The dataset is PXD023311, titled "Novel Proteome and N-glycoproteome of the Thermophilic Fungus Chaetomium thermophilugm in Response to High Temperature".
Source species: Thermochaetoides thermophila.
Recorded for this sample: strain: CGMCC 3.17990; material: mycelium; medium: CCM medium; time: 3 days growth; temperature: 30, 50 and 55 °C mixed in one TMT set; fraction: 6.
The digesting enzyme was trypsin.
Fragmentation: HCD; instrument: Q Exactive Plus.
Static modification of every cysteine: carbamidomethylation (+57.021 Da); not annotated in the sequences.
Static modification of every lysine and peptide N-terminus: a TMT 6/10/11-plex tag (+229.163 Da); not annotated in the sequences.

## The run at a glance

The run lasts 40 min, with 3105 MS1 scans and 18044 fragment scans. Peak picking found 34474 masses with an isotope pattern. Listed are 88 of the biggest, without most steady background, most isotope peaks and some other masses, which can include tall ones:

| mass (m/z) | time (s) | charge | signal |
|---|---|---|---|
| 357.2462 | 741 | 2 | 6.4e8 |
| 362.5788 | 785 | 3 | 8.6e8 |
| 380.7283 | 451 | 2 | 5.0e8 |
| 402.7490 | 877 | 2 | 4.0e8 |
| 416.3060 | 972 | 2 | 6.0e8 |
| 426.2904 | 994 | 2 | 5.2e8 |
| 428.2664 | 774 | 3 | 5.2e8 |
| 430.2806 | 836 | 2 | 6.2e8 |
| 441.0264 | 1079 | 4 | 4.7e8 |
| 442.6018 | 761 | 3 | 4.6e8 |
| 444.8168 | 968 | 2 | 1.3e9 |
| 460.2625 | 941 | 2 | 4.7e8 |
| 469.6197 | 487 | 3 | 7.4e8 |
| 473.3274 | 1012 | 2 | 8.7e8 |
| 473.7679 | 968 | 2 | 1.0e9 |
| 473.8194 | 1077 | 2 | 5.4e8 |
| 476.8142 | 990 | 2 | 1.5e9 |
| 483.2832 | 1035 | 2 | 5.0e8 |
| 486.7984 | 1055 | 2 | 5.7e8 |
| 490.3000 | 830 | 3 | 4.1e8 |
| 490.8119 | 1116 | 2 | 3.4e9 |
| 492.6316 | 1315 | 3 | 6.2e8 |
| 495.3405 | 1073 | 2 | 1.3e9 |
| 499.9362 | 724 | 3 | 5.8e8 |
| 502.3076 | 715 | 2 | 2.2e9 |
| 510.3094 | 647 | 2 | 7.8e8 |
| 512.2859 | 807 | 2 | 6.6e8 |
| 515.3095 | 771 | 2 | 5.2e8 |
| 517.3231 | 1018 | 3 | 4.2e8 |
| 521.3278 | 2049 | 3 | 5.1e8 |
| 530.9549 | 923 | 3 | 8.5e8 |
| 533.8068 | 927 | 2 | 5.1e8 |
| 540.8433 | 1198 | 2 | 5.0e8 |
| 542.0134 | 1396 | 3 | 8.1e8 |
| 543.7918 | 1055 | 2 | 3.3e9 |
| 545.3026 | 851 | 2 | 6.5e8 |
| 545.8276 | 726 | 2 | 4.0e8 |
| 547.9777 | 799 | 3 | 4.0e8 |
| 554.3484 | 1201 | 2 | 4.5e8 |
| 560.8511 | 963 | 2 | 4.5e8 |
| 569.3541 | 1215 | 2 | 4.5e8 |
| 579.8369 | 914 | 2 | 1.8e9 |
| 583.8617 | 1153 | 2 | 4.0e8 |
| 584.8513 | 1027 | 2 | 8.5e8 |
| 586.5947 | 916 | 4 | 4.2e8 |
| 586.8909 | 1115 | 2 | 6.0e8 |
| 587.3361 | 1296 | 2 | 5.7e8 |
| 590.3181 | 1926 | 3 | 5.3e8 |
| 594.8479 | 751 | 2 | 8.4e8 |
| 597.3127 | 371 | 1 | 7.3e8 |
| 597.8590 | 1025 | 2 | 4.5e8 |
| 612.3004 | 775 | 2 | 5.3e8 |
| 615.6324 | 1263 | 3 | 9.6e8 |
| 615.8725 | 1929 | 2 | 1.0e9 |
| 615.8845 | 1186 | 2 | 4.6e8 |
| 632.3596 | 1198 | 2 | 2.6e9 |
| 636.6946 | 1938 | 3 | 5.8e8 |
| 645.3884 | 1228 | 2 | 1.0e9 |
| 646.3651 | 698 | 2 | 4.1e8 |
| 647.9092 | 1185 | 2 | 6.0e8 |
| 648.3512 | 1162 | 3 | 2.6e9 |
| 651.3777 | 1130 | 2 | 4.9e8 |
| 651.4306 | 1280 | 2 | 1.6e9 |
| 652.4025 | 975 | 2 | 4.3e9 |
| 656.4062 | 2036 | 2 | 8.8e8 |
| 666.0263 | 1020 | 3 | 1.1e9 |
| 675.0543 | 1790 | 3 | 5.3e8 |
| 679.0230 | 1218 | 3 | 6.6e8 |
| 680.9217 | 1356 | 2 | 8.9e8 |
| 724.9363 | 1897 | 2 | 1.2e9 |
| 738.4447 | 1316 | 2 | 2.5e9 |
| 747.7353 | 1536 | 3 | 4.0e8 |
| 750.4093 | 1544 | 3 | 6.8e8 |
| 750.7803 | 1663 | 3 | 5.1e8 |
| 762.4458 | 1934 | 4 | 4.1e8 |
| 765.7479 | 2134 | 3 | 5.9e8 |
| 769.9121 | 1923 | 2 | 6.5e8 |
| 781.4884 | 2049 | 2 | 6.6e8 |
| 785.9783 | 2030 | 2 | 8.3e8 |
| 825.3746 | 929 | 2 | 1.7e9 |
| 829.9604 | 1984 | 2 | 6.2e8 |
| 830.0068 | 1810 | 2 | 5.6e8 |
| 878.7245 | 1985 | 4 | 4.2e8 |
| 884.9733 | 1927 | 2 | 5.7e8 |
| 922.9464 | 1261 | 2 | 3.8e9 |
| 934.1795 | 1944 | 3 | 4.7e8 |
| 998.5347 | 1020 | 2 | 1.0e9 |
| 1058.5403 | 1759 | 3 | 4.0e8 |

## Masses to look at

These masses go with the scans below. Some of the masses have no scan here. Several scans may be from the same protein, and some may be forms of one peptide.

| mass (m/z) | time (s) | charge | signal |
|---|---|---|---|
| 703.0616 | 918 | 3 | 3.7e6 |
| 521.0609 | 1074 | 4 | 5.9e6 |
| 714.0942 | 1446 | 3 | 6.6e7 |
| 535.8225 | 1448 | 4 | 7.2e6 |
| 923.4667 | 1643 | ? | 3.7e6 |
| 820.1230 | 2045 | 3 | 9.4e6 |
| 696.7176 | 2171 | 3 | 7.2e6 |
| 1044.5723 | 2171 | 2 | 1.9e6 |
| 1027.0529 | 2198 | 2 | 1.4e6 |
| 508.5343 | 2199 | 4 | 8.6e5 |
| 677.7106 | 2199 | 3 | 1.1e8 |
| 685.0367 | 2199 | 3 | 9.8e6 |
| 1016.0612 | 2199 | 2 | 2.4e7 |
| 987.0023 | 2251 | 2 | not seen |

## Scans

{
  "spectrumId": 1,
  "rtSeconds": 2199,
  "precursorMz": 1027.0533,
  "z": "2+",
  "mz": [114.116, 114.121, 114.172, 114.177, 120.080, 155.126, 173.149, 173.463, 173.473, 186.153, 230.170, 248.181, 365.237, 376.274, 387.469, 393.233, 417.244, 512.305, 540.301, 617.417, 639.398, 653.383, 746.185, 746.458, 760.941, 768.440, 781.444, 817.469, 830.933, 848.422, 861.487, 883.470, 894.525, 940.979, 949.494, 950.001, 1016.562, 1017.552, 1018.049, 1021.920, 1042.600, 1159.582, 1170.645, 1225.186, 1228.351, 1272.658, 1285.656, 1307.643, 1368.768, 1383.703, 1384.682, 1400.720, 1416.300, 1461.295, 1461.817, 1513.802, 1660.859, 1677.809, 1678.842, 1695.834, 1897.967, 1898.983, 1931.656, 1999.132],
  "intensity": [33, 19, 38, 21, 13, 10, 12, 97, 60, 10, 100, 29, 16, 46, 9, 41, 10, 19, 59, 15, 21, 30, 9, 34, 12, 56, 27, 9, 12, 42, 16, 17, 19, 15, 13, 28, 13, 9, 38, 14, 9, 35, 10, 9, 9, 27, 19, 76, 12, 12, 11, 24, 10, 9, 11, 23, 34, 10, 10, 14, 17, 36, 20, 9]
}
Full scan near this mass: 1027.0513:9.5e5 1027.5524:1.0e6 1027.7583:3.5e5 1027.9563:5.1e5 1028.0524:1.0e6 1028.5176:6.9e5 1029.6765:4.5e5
Marked peaks: y1 +K 376.27; y3 +LQ 617.42; y4 +E 746.46; y5 +D[Cation:Na] 883.47; y7 +FE 1159.58; y8 +L 1272.66; y9 +Q 1400.72; y10 +I 1513.80; y11 +F 1660.86; y11²⁺ 830.93; b1 +Y 393.23; b2 +F 540.30; b3 +I 653.38; b4 +Q 781.44; b5 +L 894.53; b7 +FE 1170.65; b8 +D[Cation:Na] 1307.64; b11 +ELQ 1677.81; y9-NH3 1383.70; a1 365.24; a2 512.31; parent-H2O²⁺ 1018.05; Imm-F 120.08; intact tag 230.17
Likeliest peptide: YFIQLFEDELQK plus a sodium ion in place of a proton (+21.982 Da), site not determined
Probability correct: 0.90
Not ruled out: none found
From: Tyrosinase copper-binding domain-containing protein (CTHT_0018720, G0S2W4, Chaetomium thermophilum)

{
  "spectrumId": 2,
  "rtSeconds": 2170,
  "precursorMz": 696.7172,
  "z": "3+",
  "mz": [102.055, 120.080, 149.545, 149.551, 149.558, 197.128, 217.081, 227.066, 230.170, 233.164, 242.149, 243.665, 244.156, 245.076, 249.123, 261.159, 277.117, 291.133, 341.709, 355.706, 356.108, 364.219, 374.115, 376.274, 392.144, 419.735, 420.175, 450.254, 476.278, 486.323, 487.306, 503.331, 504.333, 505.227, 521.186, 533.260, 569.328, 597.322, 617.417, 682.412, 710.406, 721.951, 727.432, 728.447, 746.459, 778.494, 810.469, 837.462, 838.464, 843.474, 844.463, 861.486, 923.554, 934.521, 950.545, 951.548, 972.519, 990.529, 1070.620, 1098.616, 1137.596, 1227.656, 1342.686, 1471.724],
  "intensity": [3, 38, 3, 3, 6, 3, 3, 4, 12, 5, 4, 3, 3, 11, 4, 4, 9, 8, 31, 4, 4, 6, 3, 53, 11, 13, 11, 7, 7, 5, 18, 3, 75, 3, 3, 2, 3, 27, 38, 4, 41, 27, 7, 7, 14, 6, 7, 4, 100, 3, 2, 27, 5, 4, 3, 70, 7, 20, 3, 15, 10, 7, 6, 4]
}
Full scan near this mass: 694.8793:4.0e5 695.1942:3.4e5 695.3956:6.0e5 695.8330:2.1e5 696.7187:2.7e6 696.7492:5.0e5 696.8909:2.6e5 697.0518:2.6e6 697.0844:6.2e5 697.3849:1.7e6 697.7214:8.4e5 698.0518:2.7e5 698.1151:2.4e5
Marked peaks: no assignments
Likeliest peptide: unknown

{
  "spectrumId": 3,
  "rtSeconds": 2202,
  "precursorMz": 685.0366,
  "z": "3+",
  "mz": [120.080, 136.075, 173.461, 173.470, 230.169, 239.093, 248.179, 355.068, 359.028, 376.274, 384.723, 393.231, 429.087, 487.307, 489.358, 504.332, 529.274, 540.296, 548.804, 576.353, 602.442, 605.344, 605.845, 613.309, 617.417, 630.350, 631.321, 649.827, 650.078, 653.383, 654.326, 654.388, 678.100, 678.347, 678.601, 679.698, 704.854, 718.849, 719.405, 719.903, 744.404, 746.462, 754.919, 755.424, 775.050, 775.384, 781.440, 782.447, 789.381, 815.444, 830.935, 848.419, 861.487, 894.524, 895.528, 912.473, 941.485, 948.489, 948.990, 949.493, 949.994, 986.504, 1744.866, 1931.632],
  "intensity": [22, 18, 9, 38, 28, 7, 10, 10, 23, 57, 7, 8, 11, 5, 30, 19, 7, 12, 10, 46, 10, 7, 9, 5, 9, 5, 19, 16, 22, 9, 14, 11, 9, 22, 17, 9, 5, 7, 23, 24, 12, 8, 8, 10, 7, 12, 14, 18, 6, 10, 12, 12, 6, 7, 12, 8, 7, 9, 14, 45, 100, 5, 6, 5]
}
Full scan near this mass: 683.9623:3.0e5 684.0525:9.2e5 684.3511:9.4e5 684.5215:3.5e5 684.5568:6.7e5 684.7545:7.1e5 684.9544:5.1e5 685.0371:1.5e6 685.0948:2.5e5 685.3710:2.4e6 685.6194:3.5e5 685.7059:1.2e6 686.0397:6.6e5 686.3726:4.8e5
Same neutral mass as scan 1, at another charge and at about the same time. A modification may sit on another residue here, which would move the fragments between the two sites. The peaks in common include that scan's b2, b3, b4, b5, y1, y3, y4 and y11²⁺.
Marked peaks: y1 +K 376.27; y2 +Q 504.33; y3 +L 617.42; y4 +E 746.46; y5 +D 861.49; y11²⁺ 830.94; b1 +Y 393.23; b2 +F 540.30; b3 +I 653.38; b4 +Q 781.44; b5 +L 894.52; y2-NH3 487.31; Imm-F 120.08; Imm-Y 136.08; intact tag 230.17
Likeliest peptide: YFIQLFEDELQK with a sodium ion in place of a proton (+21.982 Da); the site is not settled
Probability correct: 0.90
Not ruled out: none found
From: Tyrosinase copper-binding domain-containing protein (CTHT_0018720, G0S2W4, Chaetomium thermophilum)

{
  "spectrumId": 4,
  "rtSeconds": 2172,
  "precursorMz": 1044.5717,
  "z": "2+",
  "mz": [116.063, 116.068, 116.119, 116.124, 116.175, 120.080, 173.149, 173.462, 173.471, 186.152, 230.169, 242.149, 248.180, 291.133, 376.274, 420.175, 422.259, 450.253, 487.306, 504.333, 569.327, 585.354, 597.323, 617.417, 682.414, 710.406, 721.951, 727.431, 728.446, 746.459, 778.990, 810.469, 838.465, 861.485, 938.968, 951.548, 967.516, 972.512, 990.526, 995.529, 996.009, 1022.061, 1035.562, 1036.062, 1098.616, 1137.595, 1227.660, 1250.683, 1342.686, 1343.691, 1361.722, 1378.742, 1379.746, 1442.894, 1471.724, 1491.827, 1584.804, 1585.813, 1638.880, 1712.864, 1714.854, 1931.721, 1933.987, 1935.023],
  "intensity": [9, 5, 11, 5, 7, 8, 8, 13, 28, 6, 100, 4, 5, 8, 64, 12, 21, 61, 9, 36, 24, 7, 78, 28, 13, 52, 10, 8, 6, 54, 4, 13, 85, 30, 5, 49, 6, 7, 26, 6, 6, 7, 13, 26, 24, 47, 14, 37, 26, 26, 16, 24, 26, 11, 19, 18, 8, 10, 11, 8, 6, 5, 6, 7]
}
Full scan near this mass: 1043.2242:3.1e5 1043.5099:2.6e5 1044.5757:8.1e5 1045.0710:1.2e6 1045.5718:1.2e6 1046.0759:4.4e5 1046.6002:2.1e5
Marked peaks: no assignments
Likeliest peptide: unknown

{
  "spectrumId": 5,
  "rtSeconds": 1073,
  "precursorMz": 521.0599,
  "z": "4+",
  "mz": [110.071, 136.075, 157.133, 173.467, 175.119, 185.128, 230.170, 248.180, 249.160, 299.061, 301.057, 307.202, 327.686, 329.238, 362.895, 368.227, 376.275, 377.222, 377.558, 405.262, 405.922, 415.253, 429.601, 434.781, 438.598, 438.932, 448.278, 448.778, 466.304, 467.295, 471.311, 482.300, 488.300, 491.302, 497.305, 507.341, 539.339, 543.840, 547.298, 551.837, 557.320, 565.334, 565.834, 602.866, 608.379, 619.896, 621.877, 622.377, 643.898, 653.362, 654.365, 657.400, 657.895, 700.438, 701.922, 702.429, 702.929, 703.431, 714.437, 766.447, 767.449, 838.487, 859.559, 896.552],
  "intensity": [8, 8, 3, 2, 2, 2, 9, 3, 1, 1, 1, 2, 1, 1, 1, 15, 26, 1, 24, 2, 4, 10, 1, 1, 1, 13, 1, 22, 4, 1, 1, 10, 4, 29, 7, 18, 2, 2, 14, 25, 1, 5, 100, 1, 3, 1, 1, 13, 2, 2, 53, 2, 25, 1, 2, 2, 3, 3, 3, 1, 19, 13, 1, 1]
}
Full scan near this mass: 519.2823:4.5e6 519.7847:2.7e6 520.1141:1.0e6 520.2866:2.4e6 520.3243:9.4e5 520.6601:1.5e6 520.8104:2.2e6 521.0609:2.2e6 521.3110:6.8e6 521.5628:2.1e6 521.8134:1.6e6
Marked peaks: y1 +K 376.28; y2 +D 491.30; y3 +Y 654.37; y3²⁺ 327.69; y4 +I 767.45; y5 +A 838.49; b3²⁺ +LNR 307.20; b5²⁺ +PV 405.26; b6 +S 896.55; b6²⁺ 448.78; b7²⁺ +P 497.31; b8²⁺ +H 565.83; b8³⁺ 377.56; b9²⁺ +L 622.38; b9³⁺ 415.25; b10²⁺ +A 657.90; b10³⁺ 438.93; b11²⁺ +I 714.44; b7-H2O²⁺ 488.30; b8-NH3²⁺ 557.32; int LA-CO 157.13; int LA 185.13; Imm-H 110.07; Imm-Y 136.08; intact tag 230.17
Likeliest peptide: LNRPVSPHLAIYDK
Probability correct: 0.99
Not ruled out: none found
From: Succinate dehydrogenase cytochrome-like protein (CTHT_0027650, G0S771, Chaetomium thermophilum)

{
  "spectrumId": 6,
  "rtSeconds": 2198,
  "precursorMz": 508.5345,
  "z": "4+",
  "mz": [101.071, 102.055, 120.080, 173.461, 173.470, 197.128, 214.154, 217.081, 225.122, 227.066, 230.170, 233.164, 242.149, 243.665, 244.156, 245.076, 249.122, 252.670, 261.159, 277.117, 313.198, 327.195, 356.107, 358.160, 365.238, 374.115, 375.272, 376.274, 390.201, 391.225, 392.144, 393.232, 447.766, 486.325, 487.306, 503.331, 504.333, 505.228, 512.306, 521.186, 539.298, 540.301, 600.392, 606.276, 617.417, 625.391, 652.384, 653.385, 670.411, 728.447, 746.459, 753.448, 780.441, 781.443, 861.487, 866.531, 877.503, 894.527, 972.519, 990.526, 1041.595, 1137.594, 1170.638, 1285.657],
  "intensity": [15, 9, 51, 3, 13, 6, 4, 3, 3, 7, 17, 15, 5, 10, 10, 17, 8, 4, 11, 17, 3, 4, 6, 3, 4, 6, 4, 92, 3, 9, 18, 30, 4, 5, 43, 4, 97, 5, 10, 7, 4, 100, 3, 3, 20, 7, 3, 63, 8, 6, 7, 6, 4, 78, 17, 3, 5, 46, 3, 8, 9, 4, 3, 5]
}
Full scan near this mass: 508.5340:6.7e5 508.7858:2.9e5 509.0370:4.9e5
Compared with scan 3, this peptide measures about 21.98 Da lighter. Shared peaks include that scan's b3, b4, b5, y1, y2, y3, y4 and y5.
Marked peaks: y1 +K 376.27; y2 +Q 504.33; y2²⁺ 252.67; y3 +L 617.42; y4 +E 746.46; y5 +D 861.49; y6 +E 990.53; y7 +F 1137.59; b1 +Y 393.23; b2 +F 540.30; b3 +I 653.39; b4 +Q 781.44; b5 +L 894.53; b6 +F 1041.60; b7 +E 1170.64; b8 +D 1285.66; y2-H2O 486.33; y2-NH3 487.31; y2-NH3²⁺ 244.16; y3-NH3 600.39; y4-H2O 728.45; y6-H2O 972.52; b5-NH3 877.50; a1 365.24; a2 512.31; a3 625.39; a4 753.45; a5 866.53; int IQ-CO 214.15; int ED-CO 217.08; int ED-H2O 227.07; int FI-CO 233.16; int IQ 242.15; int ED 245.08; int FE-CO 249.12; int FI 261.16; int FE 277.12; int DEL 358.16; int LFE 390.20; int FED 392.14; int LFED 505.23; int FEDE 521.19; Imm-Q 101.07; Imm-E 102.06; Imm-F 120.08; intact tag 230.17
Likeliest peptide: YFIQLFEDELQK
Probability correct: 0.99
Not ruled out: none found
From: Tyrosinase copper-binding domain-containing protein (CTHT_0018720, G0S2W4, Chaetomium thermophilum)

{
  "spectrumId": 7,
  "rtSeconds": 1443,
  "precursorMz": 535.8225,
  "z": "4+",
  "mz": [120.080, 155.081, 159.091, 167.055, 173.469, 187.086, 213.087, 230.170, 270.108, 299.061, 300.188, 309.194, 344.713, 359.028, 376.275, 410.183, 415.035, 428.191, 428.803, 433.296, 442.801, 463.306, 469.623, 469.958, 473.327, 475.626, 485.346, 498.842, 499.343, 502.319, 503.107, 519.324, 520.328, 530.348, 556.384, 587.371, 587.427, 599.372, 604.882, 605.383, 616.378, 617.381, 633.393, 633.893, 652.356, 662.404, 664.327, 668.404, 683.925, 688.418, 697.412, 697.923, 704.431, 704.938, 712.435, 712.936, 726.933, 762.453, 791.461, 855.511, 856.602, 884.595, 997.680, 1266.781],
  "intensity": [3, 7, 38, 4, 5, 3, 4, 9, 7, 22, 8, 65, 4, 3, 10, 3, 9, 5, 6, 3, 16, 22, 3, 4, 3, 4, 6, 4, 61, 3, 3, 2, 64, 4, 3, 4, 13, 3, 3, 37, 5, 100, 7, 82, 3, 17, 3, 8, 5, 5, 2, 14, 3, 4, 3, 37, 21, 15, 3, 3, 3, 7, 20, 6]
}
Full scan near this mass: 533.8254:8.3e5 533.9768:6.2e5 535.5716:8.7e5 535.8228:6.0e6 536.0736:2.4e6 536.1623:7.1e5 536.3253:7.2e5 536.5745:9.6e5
Marked peaks: y1 +K 376.28; y2 +S 463.31; y3 +G 520.33; y4 +P 617.38; y4²⁺ 309.19; y5 +A 688.42; y5²⁺ 344.71; b1 +K 587.43; b4 +PSI 884.60; b4²⁺ 442.80; b5 +L 997.68; b5²⁺ 499.34; b7²⁺ +PN[Deamidated] 605.38; b8 +G 1266.78; b8²⁺ 633.89; b9²⁺ +W 726.93; b10²⁺ +A 762.45; y3-H2O 502.32; y4-H2O 599.37; y4-H2O²⁺ 300.19; a4 856.60; int PG 155.08; int PN[Deamidated] 213.09; int PN[Deamidated]G 270.11; Imm-W 159.09; intact tag 230.17
Likeliest peptide: KPSILPN[Deamidated]GWAPGSK
Probability correct: 0.95
Not ruled out: none found
From: Tyrosinase copper-binding domain-containing protein (CTHT_0018720, G0S2W4, Chaetomium thermophilum)

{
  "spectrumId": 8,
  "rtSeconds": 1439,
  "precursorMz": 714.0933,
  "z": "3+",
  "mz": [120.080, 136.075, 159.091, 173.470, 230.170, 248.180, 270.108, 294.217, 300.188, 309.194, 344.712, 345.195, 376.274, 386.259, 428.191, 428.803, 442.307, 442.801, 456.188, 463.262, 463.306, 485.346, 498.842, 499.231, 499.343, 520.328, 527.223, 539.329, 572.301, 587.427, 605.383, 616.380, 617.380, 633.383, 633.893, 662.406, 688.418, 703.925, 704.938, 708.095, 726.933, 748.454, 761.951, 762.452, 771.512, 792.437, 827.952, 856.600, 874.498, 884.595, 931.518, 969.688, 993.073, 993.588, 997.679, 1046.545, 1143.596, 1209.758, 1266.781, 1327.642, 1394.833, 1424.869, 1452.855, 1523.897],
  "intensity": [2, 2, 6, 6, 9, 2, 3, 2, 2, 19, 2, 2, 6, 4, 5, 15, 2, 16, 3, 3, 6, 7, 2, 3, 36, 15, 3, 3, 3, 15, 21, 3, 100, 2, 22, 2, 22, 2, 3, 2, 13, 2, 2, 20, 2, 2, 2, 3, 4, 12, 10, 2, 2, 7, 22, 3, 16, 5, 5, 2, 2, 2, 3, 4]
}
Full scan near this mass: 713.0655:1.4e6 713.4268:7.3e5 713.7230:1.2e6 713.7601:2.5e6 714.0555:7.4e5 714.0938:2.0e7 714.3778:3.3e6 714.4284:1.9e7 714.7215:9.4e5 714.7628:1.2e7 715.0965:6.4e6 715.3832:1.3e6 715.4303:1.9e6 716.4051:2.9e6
Same neutral mass as scan 7, in a different charge state and at about the same time. The peaks in common include that scan's b10²⁺, y1, y2, y3, y4, y4²⁺, y5 and y5²⁺.
Marked peaks: y1 +K 376.27; y2 +S 463.31; y3 +G 520.33; y4 +P 617.38; y4²⁺ 309.19; y5 +A 688.42; y5²⁺ 344.71; y6 +W 874.50; y7 +G 931.52; y8 +N[Deamidated] 1046.55; y9 +P 1143.60; y9²⁺ 572.30; b1 +K 587.43; b1²⁺ 294.22; b3 +PS 771.51; b3²⁺ 386.26; b4 +I 884.60; b4²⁺ 442.80; b5 +L 997.68; b5²⁺ 499.34; b7 +PN[Deamidated] 1209.76; b7²⁺ 605.38; b8 +G 1266.78; b8²⁺ 633.89; b9 +W 1452.86; b9²⁺ 726.93; b10 +A 1523.90; b10²⁺ 762.45; y4-H2O²⁺ 300.19; a4 856.60; a5 969.69; a9 1424.87; parent-H2O³⁺ 708.10; int PN[Deamidated]G 270.11; int PN[Deamidated]GW 456.19; int PN[Deamidated]GWA 527.22; Imm-W 159.09; intact tag 230.17
Likeliest peptide: KPSILPN[Deamidated]GWAPGSK
Probability correct: 0.99
Not ruled out: none found
From: Tyrosinase copper-binding domain-containing protein (CTHT_0018720, G0S2W4, Chaetomium thermophilum)

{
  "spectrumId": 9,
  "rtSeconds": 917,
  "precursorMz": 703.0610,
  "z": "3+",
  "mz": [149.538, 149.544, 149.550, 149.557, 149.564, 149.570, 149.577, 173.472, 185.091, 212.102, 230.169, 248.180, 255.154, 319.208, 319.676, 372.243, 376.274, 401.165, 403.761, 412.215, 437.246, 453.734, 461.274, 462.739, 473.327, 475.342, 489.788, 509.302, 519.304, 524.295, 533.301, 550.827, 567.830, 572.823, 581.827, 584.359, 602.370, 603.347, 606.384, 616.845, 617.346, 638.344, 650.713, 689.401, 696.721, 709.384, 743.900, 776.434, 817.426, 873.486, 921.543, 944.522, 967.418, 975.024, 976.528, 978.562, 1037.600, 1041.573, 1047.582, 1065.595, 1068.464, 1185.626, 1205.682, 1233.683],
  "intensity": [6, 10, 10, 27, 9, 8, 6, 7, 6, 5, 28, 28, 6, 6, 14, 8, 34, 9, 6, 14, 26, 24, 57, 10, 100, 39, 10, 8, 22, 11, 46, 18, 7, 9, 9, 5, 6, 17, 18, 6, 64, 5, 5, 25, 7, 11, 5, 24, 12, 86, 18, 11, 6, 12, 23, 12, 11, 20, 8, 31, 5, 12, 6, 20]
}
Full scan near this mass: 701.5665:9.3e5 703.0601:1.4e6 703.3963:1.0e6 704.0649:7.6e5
Marked peaks: no assignments
Likeliest peptide: unknown

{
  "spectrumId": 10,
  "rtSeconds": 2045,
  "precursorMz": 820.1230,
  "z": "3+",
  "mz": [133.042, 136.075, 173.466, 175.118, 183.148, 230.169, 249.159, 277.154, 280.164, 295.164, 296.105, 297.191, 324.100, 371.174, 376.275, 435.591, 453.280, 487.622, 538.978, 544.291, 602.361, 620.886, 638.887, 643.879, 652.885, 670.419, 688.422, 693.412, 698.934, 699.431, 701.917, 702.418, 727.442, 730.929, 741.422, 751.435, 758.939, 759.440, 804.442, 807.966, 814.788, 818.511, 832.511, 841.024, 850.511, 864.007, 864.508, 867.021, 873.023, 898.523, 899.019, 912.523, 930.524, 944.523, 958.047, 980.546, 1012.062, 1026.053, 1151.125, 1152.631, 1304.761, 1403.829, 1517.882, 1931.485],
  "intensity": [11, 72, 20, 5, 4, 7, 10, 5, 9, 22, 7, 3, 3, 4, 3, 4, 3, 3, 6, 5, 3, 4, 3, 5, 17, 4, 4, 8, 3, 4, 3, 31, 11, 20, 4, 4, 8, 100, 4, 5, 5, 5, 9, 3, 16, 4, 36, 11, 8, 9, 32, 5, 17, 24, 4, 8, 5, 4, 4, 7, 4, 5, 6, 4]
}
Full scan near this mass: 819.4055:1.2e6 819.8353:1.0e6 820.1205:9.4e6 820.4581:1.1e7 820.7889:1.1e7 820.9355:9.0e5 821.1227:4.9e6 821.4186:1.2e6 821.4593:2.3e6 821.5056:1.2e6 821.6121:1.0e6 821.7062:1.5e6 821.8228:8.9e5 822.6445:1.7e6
Marked peaks: y2 +YI 295.16; b6²⁺ 602.36; b7 +T 1304.76; b7²⁺ 652.89; b8 +V 1403.83; b8²⁺ 702.42; b9²⁺ +G 730.93; b10 +G 1517.88; b10²⁺ 759.44; b11²⁺ +P 807.97; b12²⁺ +L 864.51; b13²⁺ +C 944.52; b14²⁺ +Y 1026.05; y2-H2O 277.15; b7-H2O²⁺ 643.88; b8-H2O²⁺ 693.41; int CY-CO 296.11; int CY 324.10; int PLC 371.17; Imm-C(cam) 133.04; Imm-Y 136.08; intact tag 230.17
Likeliest peptide: IKELM[Oxidation]NTVGGPLCYIYI
Probability correct: 0.99
Not ruled out: none found
From: Tyrosinase copper-binding domain-containing protein (CTHT_0018720, G0S2W4, Chaetomium thermophilum)

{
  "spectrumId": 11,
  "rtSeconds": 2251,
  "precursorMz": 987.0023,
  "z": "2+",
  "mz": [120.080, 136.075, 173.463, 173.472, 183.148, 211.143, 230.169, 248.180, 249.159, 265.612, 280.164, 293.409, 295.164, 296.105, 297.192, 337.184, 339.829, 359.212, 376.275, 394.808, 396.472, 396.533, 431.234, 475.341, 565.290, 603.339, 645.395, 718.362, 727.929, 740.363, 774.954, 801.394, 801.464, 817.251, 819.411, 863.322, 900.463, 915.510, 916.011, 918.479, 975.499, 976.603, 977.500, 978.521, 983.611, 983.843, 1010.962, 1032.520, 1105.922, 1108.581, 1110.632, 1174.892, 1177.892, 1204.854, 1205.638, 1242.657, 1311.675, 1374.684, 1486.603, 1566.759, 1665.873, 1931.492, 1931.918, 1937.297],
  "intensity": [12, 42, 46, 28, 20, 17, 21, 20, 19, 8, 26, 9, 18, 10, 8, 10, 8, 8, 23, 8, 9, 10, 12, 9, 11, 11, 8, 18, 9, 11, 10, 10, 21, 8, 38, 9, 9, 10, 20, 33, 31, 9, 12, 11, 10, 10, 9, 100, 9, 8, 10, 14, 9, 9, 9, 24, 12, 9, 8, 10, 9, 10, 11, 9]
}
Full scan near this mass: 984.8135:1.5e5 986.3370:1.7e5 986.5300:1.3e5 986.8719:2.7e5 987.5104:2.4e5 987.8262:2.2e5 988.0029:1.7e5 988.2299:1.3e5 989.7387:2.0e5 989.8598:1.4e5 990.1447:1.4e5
Relative to scan 10, this peptide measures about 485.36 Da lighter. Shared peaks include scan 10's y2. Moved by the same mass: scan 10's b7 to 819.41 (b5 here), b8 to 918.48 (b6 here), b10 to 1032.52 (b8 here).
Marked peaks: y2 +YI 295.16; b1 +E 359.21; b3 +LM 603.34; b4 +N[Deamidated] 718.36; b5 +T 819.41; b6 +V 918.48; b7 +G 975.50; b8 +G 1032.52; b10 +PL 1242.66; b5-H2O 801.39; b6-H2O 900.46; Imm-Y 136.08; intact tag 230.17
Likeliest peptide: ELMN[Deamidated]TVGGPLCYIYI
Probability correct: 0.99
Not ruled out: none found
From: Tyrosinase copper-binding domain-containing protein (CTHT_0018720, G0S2W4, Chaetomium thermophilum)

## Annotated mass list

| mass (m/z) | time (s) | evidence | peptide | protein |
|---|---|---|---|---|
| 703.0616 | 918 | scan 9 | unlabelled | - |
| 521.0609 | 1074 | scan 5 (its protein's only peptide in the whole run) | LNRPVSPHLAIYDK | Succinate dehydrogenase cytochrome-like protein (G0S771) (rests on one peptide) |
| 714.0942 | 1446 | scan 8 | KPSILPN[Deamidated]GWAPGSK | Tyrosinase copper-binding domain-containing protein (G0S2W4) |
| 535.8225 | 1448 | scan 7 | KPSILPN[Deamidated]GWAPGSK | Tyrosinase copper-binding domain-containing protein (G0S2W4) |
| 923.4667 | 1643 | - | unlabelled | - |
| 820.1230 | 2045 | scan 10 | IKELM[Oxidation]NTVGGPLCYIYI | Tyrosinase copper-binding domain-containing protein (G0S2W4) |
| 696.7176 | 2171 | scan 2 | unlabelled | - |
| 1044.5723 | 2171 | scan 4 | unlabelled | - |
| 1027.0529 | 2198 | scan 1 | YFIQLFEDELQK, carrying a sodium ion in place of a proton (+21.982 Da) at an undetermined site | Tyrosinase copper-binding domain-containing protein (G0S2W4) |
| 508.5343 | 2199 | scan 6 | YFIQLFEDELQK | Tyrosinase copper-binding domain-containing protein (G0S2W4) |
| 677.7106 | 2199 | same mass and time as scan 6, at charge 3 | YFIQLFEDELQK | Tyrosinase copper-binding domain-containing protein (G0S2W4) |
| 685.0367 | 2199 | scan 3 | YFIQLFEDELQK plus a sodium ion in place of a proton (+21.982 Da), site not determined | Tyrosinase copper-binding domain-containing protein (G0S2W4) |
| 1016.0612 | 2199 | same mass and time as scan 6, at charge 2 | YFIQLFEDELQK | Tyrosinase copper-binding domain-containing protein (G0S2W4) |
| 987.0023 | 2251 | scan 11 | ELMN[Deamidated]TVGGPLCYIYI | Tyrosinase copper-binding domain-containing protein (G0S2W4) |

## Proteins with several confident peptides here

- Scans 1, 3, 6, 7, 8, 10 and 11: 4 peptides of Tyrosinase copper-binding domain-containing protein (CTHT_0018720, G0S2W4, Chaetomium thermophilum). These scans cover residues 87-100, 129-140 and 366-382 of its 382 residues.